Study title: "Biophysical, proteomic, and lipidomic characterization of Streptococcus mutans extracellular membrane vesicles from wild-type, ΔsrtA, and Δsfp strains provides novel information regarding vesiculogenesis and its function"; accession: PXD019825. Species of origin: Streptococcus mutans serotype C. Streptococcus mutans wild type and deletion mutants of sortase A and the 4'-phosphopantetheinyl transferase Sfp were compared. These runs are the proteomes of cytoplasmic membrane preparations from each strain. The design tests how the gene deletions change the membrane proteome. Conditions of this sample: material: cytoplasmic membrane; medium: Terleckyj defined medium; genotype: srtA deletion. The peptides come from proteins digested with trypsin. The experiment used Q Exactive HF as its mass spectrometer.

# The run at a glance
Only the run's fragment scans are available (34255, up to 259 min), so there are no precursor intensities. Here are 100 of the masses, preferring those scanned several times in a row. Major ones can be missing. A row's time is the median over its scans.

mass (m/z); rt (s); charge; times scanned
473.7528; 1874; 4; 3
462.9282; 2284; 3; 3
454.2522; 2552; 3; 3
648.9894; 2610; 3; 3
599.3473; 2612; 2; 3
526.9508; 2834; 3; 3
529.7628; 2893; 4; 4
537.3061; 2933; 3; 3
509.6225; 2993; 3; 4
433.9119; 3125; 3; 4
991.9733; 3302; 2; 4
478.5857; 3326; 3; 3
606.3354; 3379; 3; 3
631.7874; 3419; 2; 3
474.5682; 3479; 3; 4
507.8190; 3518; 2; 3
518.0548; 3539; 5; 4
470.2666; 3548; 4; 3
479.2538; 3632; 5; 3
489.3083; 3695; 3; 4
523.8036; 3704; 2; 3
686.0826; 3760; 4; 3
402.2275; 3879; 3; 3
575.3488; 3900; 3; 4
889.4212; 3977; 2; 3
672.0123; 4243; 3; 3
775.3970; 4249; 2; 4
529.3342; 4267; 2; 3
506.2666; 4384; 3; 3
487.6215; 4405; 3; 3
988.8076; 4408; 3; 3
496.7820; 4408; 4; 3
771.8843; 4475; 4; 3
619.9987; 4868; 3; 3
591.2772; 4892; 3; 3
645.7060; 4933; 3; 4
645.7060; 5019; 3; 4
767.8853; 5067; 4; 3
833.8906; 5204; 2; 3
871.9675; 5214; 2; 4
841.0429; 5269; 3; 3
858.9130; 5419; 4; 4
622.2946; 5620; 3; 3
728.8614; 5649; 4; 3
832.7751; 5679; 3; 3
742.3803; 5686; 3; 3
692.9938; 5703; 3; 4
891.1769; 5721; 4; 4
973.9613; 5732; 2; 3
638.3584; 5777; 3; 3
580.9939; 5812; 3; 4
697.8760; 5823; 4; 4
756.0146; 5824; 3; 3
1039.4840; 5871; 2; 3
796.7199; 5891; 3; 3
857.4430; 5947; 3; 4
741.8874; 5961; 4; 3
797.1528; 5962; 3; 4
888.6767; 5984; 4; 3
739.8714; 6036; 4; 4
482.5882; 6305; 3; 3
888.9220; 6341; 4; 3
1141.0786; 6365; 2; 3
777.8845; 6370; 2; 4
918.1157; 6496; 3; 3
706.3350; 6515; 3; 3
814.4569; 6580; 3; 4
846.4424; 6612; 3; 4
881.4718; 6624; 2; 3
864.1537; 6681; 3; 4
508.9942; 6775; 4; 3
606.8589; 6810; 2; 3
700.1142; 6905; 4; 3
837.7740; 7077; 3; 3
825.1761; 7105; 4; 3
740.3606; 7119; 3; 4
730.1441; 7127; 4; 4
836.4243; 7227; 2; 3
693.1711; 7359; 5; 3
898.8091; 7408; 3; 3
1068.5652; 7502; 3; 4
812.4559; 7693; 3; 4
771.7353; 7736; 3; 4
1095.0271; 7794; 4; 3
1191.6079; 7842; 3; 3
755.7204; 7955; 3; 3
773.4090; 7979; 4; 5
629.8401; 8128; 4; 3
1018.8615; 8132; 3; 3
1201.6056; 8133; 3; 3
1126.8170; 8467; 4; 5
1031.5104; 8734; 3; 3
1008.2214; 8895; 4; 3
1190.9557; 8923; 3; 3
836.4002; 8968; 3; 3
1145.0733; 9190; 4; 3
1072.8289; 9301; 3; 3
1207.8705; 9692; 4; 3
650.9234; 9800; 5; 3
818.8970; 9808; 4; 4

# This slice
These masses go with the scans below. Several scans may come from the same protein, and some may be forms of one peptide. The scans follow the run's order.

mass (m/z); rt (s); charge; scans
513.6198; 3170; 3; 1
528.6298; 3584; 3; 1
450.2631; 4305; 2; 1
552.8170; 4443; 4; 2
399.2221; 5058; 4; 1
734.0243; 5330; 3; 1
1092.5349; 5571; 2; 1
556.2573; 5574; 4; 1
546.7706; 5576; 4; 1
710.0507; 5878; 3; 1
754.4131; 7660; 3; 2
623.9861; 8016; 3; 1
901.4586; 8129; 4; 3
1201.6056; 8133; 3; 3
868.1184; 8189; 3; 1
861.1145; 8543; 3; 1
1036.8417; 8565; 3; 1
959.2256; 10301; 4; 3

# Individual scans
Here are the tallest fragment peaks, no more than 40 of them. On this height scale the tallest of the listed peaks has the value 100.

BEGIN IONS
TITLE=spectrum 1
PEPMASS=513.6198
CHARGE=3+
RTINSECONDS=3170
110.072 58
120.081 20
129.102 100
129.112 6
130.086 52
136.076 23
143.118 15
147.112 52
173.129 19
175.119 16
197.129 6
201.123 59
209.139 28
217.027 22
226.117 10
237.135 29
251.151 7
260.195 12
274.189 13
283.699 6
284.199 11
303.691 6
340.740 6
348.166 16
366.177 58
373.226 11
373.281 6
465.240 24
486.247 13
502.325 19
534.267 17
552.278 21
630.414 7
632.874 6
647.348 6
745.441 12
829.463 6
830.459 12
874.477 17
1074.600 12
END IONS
Hits:
#1 DLHVSIEDKEILK, 0.99
From: Fe-S cluster assembly ATPase SufC (sufC, A0AAX1K0V3)
Annotated peaks: Imm-H 110.072; y1-H2O+ 129.102; y1-NH3+ 130.086; y1+ 147.112; a2+ 201.123; int. HV-CO 209.139; int. HV 237.135; int. LH 251.151; y2+ 260.195; b3-H2O+ 348.166; b3+ 366.177; y6++ 373.226; y3+ 373.281; b4+ 465.240; y4+ 502.325; b5-H2O+ 534.267; b5+ 552.278; y5+ 630.414; b6-H2O+ 647.348; y6+ 745.441; y7+ 874.477; y9+ 1074.600

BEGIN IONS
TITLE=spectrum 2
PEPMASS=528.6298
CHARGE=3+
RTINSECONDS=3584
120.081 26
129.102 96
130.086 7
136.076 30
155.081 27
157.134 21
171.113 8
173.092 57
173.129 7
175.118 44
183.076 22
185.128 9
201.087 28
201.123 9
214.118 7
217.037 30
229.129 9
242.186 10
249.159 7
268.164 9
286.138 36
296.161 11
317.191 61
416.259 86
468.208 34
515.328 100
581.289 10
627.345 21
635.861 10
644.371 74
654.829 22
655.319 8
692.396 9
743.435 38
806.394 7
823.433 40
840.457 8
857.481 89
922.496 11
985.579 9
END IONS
Hits:
#1 EALGDLKNVEVVAAR, 0.99
From: Phosphopantetheine adenylyltransferase (coaD, Q8DVH2)
Annotated peaks: int. AL-CO 157.134; int. LG 171.113; a2+ 173.092; y1+ 175.118; b2-H2O+ 183.076; int. AL 185.128; b2+ 201.087; int. NV 214.118; y2-NH3+ 229.129; int. LK 242.186; int. LGD 286.138; b3-H2O+ 296.161; y3+ 317.191; y4+ 416.259; b5-H2O+ 468.208; y5+ 515.328; b6-H2O+ 581.289; y6-NH3+ 627.345; y12++ 635.861; y6+ 644.371; y13++ 692.396; y7+ 743.435; b8-H2O+ 823.433; y8-NH3+ 840.457; y8+ 857.481; b9-H2O+ 922.496; y9+ 985.579

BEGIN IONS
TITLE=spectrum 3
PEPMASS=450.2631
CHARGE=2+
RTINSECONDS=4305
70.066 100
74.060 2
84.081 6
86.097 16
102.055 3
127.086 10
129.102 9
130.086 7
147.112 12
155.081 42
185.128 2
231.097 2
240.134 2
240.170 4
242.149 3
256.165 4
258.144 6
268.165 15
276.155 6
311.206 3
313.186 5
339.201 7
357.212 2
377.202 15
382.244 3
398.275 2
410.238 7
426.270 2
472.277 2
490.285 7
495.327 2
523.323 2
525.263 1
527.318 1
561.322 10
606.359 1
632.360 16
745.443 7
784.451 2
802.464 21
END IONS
Hits:
#1 PGLAALTEK, 0.99
From: Phosphoglycerate kinase (pgk, Q8DVV2)
Annotated peaks: Imm-P 70.066; Imm-T 74.060; Imm-K-NH3 84.081; Imm-L/I 86.097; Imm-E 102.055; a2+ 127.086; y1-H2O+ 129.102; y1-NH3+ 130.086; y1+ 147.112; b2+ 155.081; int. LA 185.128; int. TE 231.097; a3+ 240.170; int. GLA 242.149; int. LAA 256.165; y2-H2O+ 258.144; b3+ 268.165; y2+ 276.155; a4+ 311.206; int. GLAA 313.186; b4+ 339.201; int. AALT 357.212; y3+ 377.202; a5+ 382.244; b5+ 410.238; y4-H2O+ 472.277; y4+ 490.285; a6+ 495.327; b6+ 523.323; y5+ 561.322; b7-H2O+ 606.359; y6+ 632.360; y7+ 745.443; y8-H2O+ 784.451; y8+ 802.464

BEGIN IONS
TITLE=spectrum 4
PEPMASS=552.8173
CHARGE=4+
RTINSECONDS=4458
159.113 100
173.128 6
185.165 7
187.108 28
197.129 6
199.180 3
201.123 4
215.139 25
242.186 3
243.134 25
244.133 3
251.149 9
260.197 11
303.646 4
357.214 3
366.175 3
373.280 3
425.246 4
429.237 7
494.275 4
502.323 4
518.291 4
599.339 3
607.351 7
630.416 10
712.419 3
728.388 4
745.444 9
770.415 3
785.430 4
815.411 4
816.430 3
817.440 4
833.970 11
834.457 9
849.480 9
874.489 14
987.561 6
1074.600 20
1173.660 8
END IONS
Compared with scan 1, this peptide measures about 669.40 Da heavier. Shared peaks include scan 1's y2+, y3+, y4+, y5+, y6+, y7+ and y9+.
Hits:
#1 SVLEIKDLHVSIEDKEILK, 0.99
From: Fe-S cluster assembly ATPase SufC (sufC, A0AAX1K0V3)
Annotated peaks: a2+ 159.113; int. SI-CO 173.128; b2+ 187.108; int. SI 201.123; int. LE-CO 215.139; y2-H2O+ 242.186; int. LE 243.134; int. LH 251.149; y2+ 260.197; int. IKD 357.214; int. DLH 366.175; y3+ 373.280; b4+ 429.237; int. KDLH 494.275; y4+ 502.323; b9++ 518.291; y5+ 630.416; y12++ 712.419; y6+ 745.444; b7+ 785.430; y14++ 833.970; y7+ 874.489; y8+ 987.561; y9+ 1074.600; y10+ 1173.660

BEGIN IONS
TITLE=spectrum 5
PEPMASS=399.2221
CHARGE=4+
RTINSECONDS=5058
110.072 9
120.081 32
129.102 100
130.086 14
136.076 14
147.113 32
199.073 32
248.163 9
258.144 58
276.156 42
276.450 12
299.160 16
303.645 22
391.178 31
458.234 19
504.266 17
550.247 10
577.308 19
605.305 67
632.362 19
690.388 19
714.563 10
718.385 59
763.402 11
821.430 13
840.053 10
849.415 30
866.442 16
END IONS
Hits:
#1 ISVRDFIMKLDEK, 0.99
From: Fe-S cluster assembly ATPase SufC (sufC, A0AAX1K0V3)
Annotated peaks: Imm-F 120.081; y1-H2O+ 129.102; y1-NH3+ 130.086; y1+ 147.113; y2-H2O+ 258.144; y2+ 276.156; y3+ 391.178; int. SVRD 458.234; y4+ 504.266; y5+ 632.362; b6+ 718.385; y6+ 763.402

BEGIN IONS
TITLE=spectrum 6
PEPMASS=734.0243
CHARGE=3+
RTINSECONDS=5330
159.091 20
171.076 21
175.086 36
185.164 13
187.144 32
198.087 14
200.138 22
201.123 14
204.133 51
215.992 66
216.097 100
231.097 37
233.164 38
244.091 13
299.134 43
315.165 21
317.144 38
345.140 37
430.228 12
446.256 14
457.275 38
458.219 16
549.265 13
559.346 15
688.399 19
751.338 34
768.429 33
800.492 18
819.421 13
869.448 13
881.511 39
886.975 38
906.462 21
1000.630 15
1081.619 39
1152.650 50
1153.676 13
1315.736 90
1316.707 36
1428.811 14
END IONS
Hits:
#1 ADKFSW(ox)ISTGGGASMELLEGK, 0.75
#2 ADKFSWISTGGGASM(ox)ELLEGK, 0.10
From: Phosphoglycerate kinase (pgk, Q8DVV2)
Annotated peaks under the best match: Imm-W 159.091; y2+ 204.133; b3+ 315.165; y4+ 446.256; b5+ 549.265; y5+ 559.346; y6+ 688.399; b6+ 751.338; y7+ 819.421; y8+ 906.462

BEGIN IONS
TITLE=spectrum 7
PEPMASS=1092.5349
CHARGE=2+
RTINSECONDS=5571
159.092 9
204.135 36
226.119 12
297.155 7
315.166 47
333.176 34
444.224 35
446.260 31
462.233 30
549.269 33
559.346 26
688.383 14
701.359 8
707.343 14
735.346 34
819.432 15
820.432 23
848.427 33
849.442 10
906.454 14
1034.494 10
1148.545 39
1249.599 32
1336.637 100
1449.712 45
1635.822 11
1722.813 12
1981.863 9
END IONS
Hits:
#1 ADKFSWISTGGGASMELLEGK, 0.99
From: Phosphoglycerate kinase (pgk, Q8DVV2)
Annotated peaks: Imm-W 159.092; y2+ 204.135; b3-H2O+ 297.155; b3+ 315.166; y3+ 333.176; b4-H2O+ 444.224; y4+ 446.260; b4+ 462.233; b5+ 549.269; y5+ 559.346; y6+ 688.383; b6+ 735.346; y7+ 819.432; a7+ 820.432; b7+ 848.427; y8+ 906.454; y12+ 1148.545; y13+ 1249.599; y14+ 1336.637; y15+ 1449.712; y16+ 1635.822; y17+ 1722.813

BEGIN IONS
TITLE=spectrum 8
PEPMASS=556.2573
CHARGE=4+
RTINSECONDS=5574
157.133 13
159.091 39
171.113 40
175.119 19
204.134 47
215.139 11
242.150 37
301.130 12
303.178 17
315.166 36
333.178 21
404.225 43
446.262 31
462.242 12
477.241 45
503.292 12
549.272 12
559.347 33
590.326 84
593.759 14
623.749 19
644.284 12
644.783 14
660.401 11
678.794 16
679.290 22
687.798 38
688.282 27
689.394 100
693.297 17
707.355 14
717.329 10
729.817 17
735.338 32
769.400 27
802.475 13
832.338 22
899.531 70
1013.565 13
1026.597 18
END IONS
Compared with scan 7, the neutral mass is about 37.94 Da heavier. Shared peaks include that scan's b3+, b4+, b5+, b6+, y2+, y3+, y4+ and y5+.
Hits:
#1 ADKFSWISTGGGASMELLEGK and a calcium ion in place of two protons (+37.947 Da), position not fixed by the fragments, 0.90
From: Phosphoglycerate kinase (pgk, Q8DVV2)
Annotated peaks: Imm-W 159.091; y2+ 204.134; b3+ 315.166; y3+ 333.178; y4+ 446.262; b4+ 462.242; b5+ 549.272; y5+ 559.347; y12++ 593.759; y13++ 644.284; y13++ iso1 644.783; y14-H2O++ 678.794; y14-NH3++ 679.290; y14++ 687.798; a6+ 707.355; b6-H2O+ 717.329; b6+ 735.338; b16++ 832.338

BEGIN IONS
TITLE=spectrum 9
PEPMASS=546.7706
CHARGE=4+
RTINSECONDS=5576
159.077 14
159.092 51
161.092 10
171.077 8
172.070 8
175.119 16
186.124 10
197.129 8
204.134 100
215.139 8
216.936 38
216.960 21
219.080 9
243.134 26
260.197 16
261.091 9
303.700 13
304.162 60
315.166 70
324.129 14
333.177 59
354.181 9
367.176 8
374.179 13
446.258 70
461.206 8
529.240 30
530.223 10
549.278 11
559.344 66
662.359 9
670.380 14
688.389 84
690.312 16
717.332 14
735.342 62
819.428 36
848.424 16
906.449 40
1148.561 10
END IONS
Same neutral mass as scan 7, at another charge and at about the same time. The peaks in common include that scan's y2+, y3+, y4+, y5+, y6+, y7+, y8+ and y12+.
Hits:
#1 ADKFSWISTGGGASMELLEGK, 0.99
From: Phosphoglycerate kinase (pgk, Q8DVV2)
Annotated peaks: a2+ 159.077; Imm-W 159.092; int. GGG 172.070; y2-H2O+ 186.124; y2+ 204.134; int. EL-CO 215.139; int. SM 219.080; int. EL 243.134; int. ME 261.091; b3+ 315.166; y3+ 333.177; y4+ 446.258; int. SMEL 461.206; int. KFSW 549.278; y5+ 559.344; y6-H2O+ 670.380; y6+ 688.389; b6-H2O+ 717.332; b6+ 735.342; y7+ 819.428; b7+ 848.424; y8+ 906.449; y12+ 1148.561

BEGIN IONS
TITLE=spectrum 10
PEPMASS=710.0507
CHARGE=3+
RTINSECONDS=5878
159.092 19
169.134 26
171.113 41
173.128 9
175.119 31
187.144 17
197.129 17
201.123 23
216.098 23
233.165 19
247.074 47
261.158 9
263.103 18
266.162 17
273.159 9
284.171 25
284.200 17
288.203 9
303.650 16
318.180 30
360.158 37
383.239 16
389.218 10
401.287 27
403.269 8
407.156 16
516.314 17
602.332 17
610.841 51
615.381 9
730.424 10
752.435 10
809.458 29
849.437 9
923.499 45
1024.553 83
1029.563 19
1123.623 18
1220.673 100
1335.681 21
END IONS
Hits:
#1 IGLFAGSFDPVTNGHVDIIR, 0.90
From: Phosphopantetheine adenylyltransferase (coaD, Q8DVH2)
Annotated peaks: int. PV-CO 169.134; b2+ 171.113; int. VT-CO 173.128; y1+ 175.119; int. PV 197.129; int. VT 201.123; int. TN 216.098; int. LF-CO 233.165; int. LF 261.158; int. FD 263.103; b3+ 284.200; y2+ 288.203; int. GLF 318.180; int. FDP 360.158; int. GLFA 389.218; y3+ 401.287; int. GSFD 407.156; y4+ 516.314; y11-NH3++ 602.332; y11++ 610.841; y5+ 615.381; y6+ 752.435; y7+ 809.458; y16++ 849.437; y8+ 923.499; y9+ 1024.553; y10+ 1123.623; y11+ 1220.673

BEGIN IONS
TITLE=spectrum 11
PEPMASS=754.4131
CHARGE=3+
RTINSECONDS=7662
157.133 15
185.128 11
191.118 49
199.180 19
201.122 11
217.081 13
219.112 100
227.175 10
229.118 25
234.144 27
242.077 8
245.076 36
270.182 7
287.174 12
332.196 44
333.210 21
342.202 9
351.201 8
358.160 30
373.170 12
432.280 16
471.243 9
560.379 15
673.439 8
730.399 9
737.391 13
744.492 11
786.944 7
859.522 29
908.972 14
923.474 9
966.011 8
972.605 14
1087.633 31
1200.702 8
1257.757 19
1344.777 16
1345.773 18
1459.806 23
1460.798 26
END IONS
Hits:
#1 FALLDEIDSGLDIDALKVVSK, 0.99
From: Fe-S cluster assembly ATPase SufC (sufC, A0AAX1K0V3)
Annotated peaks: int. AL-CO 157.133; int. AL 185.128; a2+ 191.118; int. LL-CO 199.180; int. LD-CO 201.122; int. DE-CO 217.081; b2+ 219.112; int. LL 227.175; int. LD 229.118; y2+ 234.144; int. DE 245.076; b3+ 332.196; y3+ 333.210; int. LLD 342.202; int. LDE 358.160; int. IDSG 373.170; y4+ 432.280; int. LLDE 471.243; y5+ 560.379; y14++ 730.399; y7+ 744.492; y15++ 786.944; y8+ 859.522; y17++ 908.972; y9+ 972.605; y10+ 1087.633; y11+ 1200.702; y12+ 1257.757; y13+ 1344.777; y13+ iso1 1345.773; y14+ 1459.806; y14+ iso1 1460.798

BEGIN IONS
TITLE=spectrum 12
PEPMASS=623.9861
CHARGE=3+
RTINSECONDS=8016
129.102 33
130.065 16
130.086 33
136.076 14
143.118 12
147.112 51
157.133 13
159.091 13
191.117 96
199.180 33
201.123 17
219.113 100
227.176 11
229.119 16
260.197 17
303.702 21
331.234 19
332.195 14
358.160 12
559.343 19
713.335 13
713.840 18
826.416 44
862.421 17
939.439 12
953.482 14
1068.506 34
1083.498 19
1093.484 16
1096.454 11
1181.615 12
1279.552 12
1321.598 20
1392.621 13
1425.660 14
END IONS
Relative to scan 11, this peptide measures about 391.28 Da lighter. Shared peaks include that scan's b2+ and b3+. Moved by the same mass, divided by the ion's charge: that scan's y14+ to 1068.506 (y10+ here), y17++ to 713.335 (y13++ here).
Hits:
#1 FALLDEIDSGLDIDALK with a sodium ion in place of a proton (+21.982 Da) (unlocalised), 0.90
From: Fe-S cluster assembly ATPase SufC (sufC, A0AAX1K0V3)
Annotated peaks: y1-H2O+ 129.102; y1-NH3+ 130.086; y1+ 147.112; a2+ 191.117; int. LL-CO 199.180; int. LD-CO 201.123; b2+ 219.113; int. LL 227.176; int. LD 229.119; y2+ 260.197; y3+ 331.234; b3+ 332.195; int. LDE 358.160; y5+ 559.343; y13++ 713.335; y13++ iso1 713.840; y15++ 826.416; b8+ 939.439; y10+ 1068.506; b10+ 1083.498; y11+ 1181.615; y13+ 1425.660

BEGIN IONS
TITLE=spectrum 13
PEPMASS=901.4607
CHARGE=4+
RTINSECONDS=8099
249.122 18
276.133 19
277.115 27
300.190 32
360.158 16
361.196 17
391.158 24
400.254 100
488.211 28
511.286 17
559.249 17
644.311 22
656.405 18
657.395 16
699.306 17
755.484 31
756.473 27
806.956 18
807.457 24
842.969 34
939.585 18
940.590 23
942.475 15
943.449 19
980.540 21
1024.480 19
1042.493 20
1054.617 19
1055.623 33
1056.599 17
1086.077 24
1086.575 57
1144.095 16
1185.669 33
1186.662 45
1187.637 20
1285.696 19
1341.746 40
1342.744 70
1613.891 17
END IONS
Hits:
#1 TVVWNGPMGVFENPDFQAGTIGVMDAIVKQ(deam)PGVK, 0.85
#2 something else, 0.15
From: Phosphoglycerate kinase (pgk, Q8DVV2)
Annotated peaks: int. FQ 276.133; b3+ 300.190; int. PDF 360.158; y4+ 400.254; int. FENP 488.211; int. PDFQA 559.249; y6+ 657.395; y7+ 756.473; y16++ 807.457; y17++ 842.969; y9+ 940.590; y19++ 980.540; b10-NH3+ 1024.480; y10+ 1055.623; y21++ 1086.575; y11+ 1186.662; y12+ 1285.696; y13+ 1342.744; y16+ 1613.891

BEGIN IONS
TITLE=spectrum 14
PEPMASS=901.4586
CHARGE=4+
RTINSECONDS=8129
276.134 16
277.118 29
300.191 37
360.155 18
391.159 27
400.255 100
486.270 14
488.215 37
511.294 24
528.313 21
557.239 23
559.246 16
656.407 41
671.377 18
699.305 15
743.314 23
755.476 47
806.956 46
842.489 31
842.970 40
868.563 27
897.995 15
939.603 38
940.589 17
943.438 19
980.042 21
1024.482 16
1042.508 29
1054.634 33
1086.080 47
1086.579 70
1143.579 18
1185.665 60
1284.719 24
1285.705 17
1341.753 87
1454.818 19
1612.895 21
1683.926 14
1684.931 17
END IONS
Hits:
#1 TVVWN(deam)GPMGVFENPDFQAGTIGVMDAIVKQPGVK, 0.90
From: Phosphoglycerate kinase (pgk, Q8DVV2)
Annotated peaks: int. FQ 276.134; int. FE 277.118; b3+ 300.191; int. PDF 360.155; int. FEN 391.159; y4+ 400.255; b4+ 486.270; int. FENP 488.215; y5-NH3+ 511.294; y5+ 528.313; y6+ 656.407; y13++ 671.377; y7+ 755.476; y16++ 806.956; y17++ 842.489; y8+ 868.563; y18-NH3++ 897.995; y9+ 939.603; b9+ 943.438; y19++ 980.042; b10-H2O+ 1024.482; b10+ 1042.508; y10+ 1054.634; y21++ 1086.080; y21++ iso1 1086.579; y11+ 1185.665; y12+ 1284.719; y13+ 1341.753; y14+ 1454.818; y16+ 1612.895; y17+ 1683.926; y17+ iso1 1684.931

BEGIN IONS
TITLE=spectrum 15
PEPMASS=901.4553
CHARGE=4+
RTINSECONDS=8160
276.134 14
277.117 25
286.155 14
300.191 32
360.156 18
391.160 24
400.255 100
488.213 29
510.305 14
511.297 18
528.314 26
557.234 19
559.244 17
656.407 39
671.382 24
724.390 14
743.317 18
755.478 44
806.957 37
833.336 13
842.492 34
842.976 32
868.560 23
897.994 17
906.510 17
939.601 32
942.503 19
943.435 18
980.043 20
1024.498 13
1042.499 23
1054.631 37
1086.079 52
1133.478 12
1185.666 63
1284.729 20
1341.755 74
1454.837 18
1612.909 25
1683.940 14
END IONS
The same precursor as scan 14. Shared peaks include that scan's y13+, y13++, y14+, y16+, y16++, y17+, y19++ and y21++.
Hits:
#1 TVVWN(deam)GPMGVFENPDFQAGTIGVMDAIVKQPGVK, 0.90
From: Phosphoglycerate kinase (pgk, Q8DVV2)
Annotated peaks: int. FQ 276.134; int. FE 277.117; int. VW 286.155; b3+ 300.191; int. PDF 360.156; int. FEN 391.160; y4+ 400.255; int. FENP 488.213; y5+ 528.314; y6+ 656.407; y13++ 671.382; y21+++ 724.390; y7+ 755.478; y16++ 806.957; y8+ 868.560; y18-NH3++ 897.994; y18++ 906.510; y9+ 939.601; b9+ 943.435; y19++ 980.043; b10-H2O+ 1024.498; b10+ 1042.499; y10+ 1054.631; y21++ 1086.079; y11+ 1185.666; y12+ 1284.729; y13+ 1341.755; y14+ 1454.837; y16+ 1612.909; y17+ 1683.940

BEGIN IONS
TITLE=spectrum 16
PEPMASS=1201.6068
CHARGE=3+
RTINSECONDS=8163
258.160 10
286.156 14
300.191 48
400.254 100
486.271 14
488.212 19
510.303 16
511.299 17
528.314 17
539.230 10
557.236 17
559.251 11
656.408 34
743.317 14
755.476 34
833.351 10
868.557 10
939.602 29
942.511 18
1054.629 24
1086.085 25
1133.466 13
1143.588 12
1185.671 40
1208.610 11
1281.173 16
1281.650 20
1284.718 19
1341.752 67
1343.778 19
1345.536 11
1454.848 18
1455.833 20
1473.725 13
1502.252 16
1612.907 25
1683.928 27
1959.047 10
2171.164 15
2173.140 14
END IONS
Same neutral mass as scan 15, in a different charge state and at about the same time. A modification may sit on another residue here, which would move the fragments between the two sites. The peaks in common include that scan's y10+, y11+, y12+, y13+, y14+, y16+, y17+ and y21++.
Hits:
#1 TVVWNGPMGVFEN(deam)PDFQAGTIGVMDAIVKQPGVK, 0.98
From: Phosphoglycerate kinase (pgk, Q8DVV2)
Annotated peaks: int. VW-CO 258.160; int. VW 286.156; b3+ 300.191; y4+ 400.254; b4+ 486.271; int. PDFQ 488.212; y5+ 528.314; int. PDFQA 559.251; y6+ 656.408; y7+ 755.476; y8+ 868.557; y9+ 939.602; y10+ 1054.629; y21++ 1086.085; y22++ 1143.588; y11+ 1185.671; y24++ 1281.650; y12+ 1284.718; y13+ 1341.752; y14+ 1454.848; y28++ 1473.725; y29++ 1502.252; y16+ 1612.907; y17+ 1683.928; y19+ 1959.047; y21+ 2171.164

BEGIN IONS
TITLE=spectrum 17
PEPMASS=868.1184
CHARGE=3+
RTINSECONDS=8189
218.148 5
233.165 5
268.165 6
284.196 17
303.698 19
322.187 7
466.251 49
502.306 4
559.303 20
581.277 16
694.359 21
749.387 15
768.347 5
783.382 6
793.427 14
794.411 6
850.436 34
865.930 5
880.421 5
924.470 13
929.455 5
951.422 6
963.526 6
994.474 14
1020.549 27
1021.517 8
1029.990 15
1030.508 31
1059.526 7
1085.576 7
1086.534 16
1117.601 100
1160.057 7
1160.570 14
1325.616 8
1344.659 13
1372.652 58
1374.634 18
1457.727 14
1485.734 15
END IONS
Hits:
#1 LGLFLAMQYPSEIPGITNAEFIR with a sodium ion in place of a proton (+21.982 Da); the site is not settled, 0.40
#2 something else, 0.60
From: Fe-S cluster assembly ATPase SufC (sufC, A0AAX1K0V3), if the peptide is right
Annotated peaks: int. IPG 268.165; b3+ 284.196; y10++ 559.303; y6+ 749.387; y14++ 783.382; y7+ 850.436; y8+ 963.526; y17++ 994.474; y9+ 1020.549; y18++ 1029.990; y19++ 1086.534; y10+ 1117.601; y20++ 1160.057; a12+ 1344.659; b12+ 1372.652; b13+ 1485.734

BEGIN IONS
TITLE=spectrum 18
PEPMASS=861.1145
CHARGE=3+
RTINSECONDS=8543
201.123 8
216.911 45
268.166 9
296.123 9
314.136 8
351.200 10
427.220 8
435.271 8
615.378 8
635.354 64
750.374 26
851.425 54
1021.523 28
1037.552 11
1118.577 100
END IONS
Hits:
#1 LGLFLAMQYPSEIPGITN(deam)AEFIR, 0.90
From: Fe-S cluster assembly ATPase SufC (sufC, A0AAX1K0V3)
Annotated peaks: int. IPG 268.166; int. PSE-H2O 296.123; int. PSE 314.136; int. PSEI 427.220; y3+ 435.271; b6+ 615.378; y5+ 635.354; y6+ 750.374; y7+ 851.425; y9+ 1021.523; b9+ 1037.552; y10+ 1118.577

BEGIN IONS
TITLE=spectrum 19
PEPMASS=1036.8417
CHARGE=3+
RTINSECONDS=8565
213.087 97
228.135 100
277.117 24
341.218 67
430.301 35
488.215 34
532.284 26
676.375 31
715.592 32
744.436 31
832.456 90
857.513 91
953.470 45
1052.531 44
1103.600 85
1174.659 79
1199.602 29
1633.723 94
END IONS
Hits:
#1 TVVWNGPM(ox)GVFENPDFQAGTIGVMDAIVK, 0.60
#2 something else, 0.40
From: Phosphoglycerate kinase (pgk, Q8DVV2), if the peptide is right
Annotated peaks: y4+ 430.301; int. FENP 488.215; y6+ 676.375; y8+ 832.456; y11+ 1103.600; y12+ 1174.659

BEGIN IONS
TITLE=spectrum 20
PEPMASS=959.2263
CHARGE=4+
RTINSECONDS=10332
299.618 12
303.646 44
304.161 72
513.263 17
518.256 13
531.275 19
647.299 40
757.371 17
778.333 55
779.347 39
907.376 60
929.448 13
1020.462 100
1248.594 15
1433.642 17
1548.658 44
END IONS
Hits:
#1 STLSAAIMGNPIFEVTQGEILLDGENILEMEVDER, 0.90
From: Fe-S cluster assembly ATPase SufC (sufC, A0AAX1K0V3)
Annotated peaks: y2+ 304.161; b6-H2O+ 513.263; y4+ 518.256; b6+ 531.275; y5+ 647.299; y6+ 778.333; y7+ 907.376; b10-NH3+ 929.448; y8+ 1020.462; y12+ 1433.642; y13+ 1548.658

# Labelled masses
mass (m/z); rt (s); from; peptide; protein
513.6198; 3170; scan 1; DLHVSIEDKEILK; sufC
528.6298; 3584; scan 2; EALGDLKNVEVVAAR; coaD
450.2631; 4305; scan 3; PGLAALTEK; pgk
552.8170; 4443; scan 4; SVLEIKDLHVSIEDKEILK; sufC
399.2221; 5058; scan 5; ISVRDFIMKLDEK; sufC
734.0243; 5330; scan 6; ADKFSW(ox)ISTGGGASMELLEGK (site uncertain); pgk
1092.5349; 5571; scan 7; ADKFSWISTGGGASMELLEGK; pgk
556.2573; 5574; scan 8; ADKFSWISTGGGASMELLEGK + a calcium ion in place of two protons (+37.947 Da) (site open); pgk
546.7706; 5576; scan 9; ADKFSWISTGGGASMELLEGK; pgk
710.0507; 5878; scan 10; IGLFAGSFDPVTNGHVDIIR; coaD
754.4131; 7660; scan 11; FALLDEIDSGLDIDALKVVSK; sufC
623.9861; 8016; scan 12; FALLDEIDSGLDIDALK plus a sodium ion in place of a proton (+21.982 Da), site not determined; sufC
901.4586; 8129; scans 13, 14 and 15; TVVWN(deam)GPMGVFENPDFQAGTIGVMDAIVKQPGVK; pgk
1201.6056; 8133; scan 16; TVVWNGPMGVFEN(deam)PDFQAGTIGVMDAIVKQPGVK; pgk
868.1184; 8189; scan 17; LGLFLAMQYPSEIPGITNAEFIR, carrying a sodium ion in place of a proton (+21.982 Da) at an undetermined site (only a guess); sufC, if the peptide is right
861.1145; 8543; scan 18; LGLFLAMQYPSEIPGITN(deam)AEFIR; sufC
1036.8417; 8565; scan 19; TVVWNGPM(ox)GVFENPDFQAGTIGVMDAIVK (uncertain); pgk, if the peptide is right
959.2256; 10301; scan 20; STLSAAIMGNPIFEVTQGEILLDGENILEMEVDER; sufC

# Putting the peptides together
- Scans 1, 4, 5, 11, 12, 18 and 20: 7 peptides of Fe-S cluster assembly ATPase SufC (sufC, A0AAX1K0V3). These scans cover residues 2-20, 43-77, 80-102, 115-127 and 166-186 of its 256 residues. Scan 17 may belong here too.
- Scans 2 and 10: 2 peptides of Phosphopantetheine adenylyltransferase (coaD, Q8DVH2). These scans cover residues 5-24 and 58-72 of its 166 residues.
- Scans 3, 6, 7, 8, 9, 13, 14, 15 and 16: 3 peptides of Phosphoglycerate kinase (pgk, Q8DVV2). These scans cover residues 316-349, 367-387 and 390-398 of its 398 residues. Scan 19 may belong here too.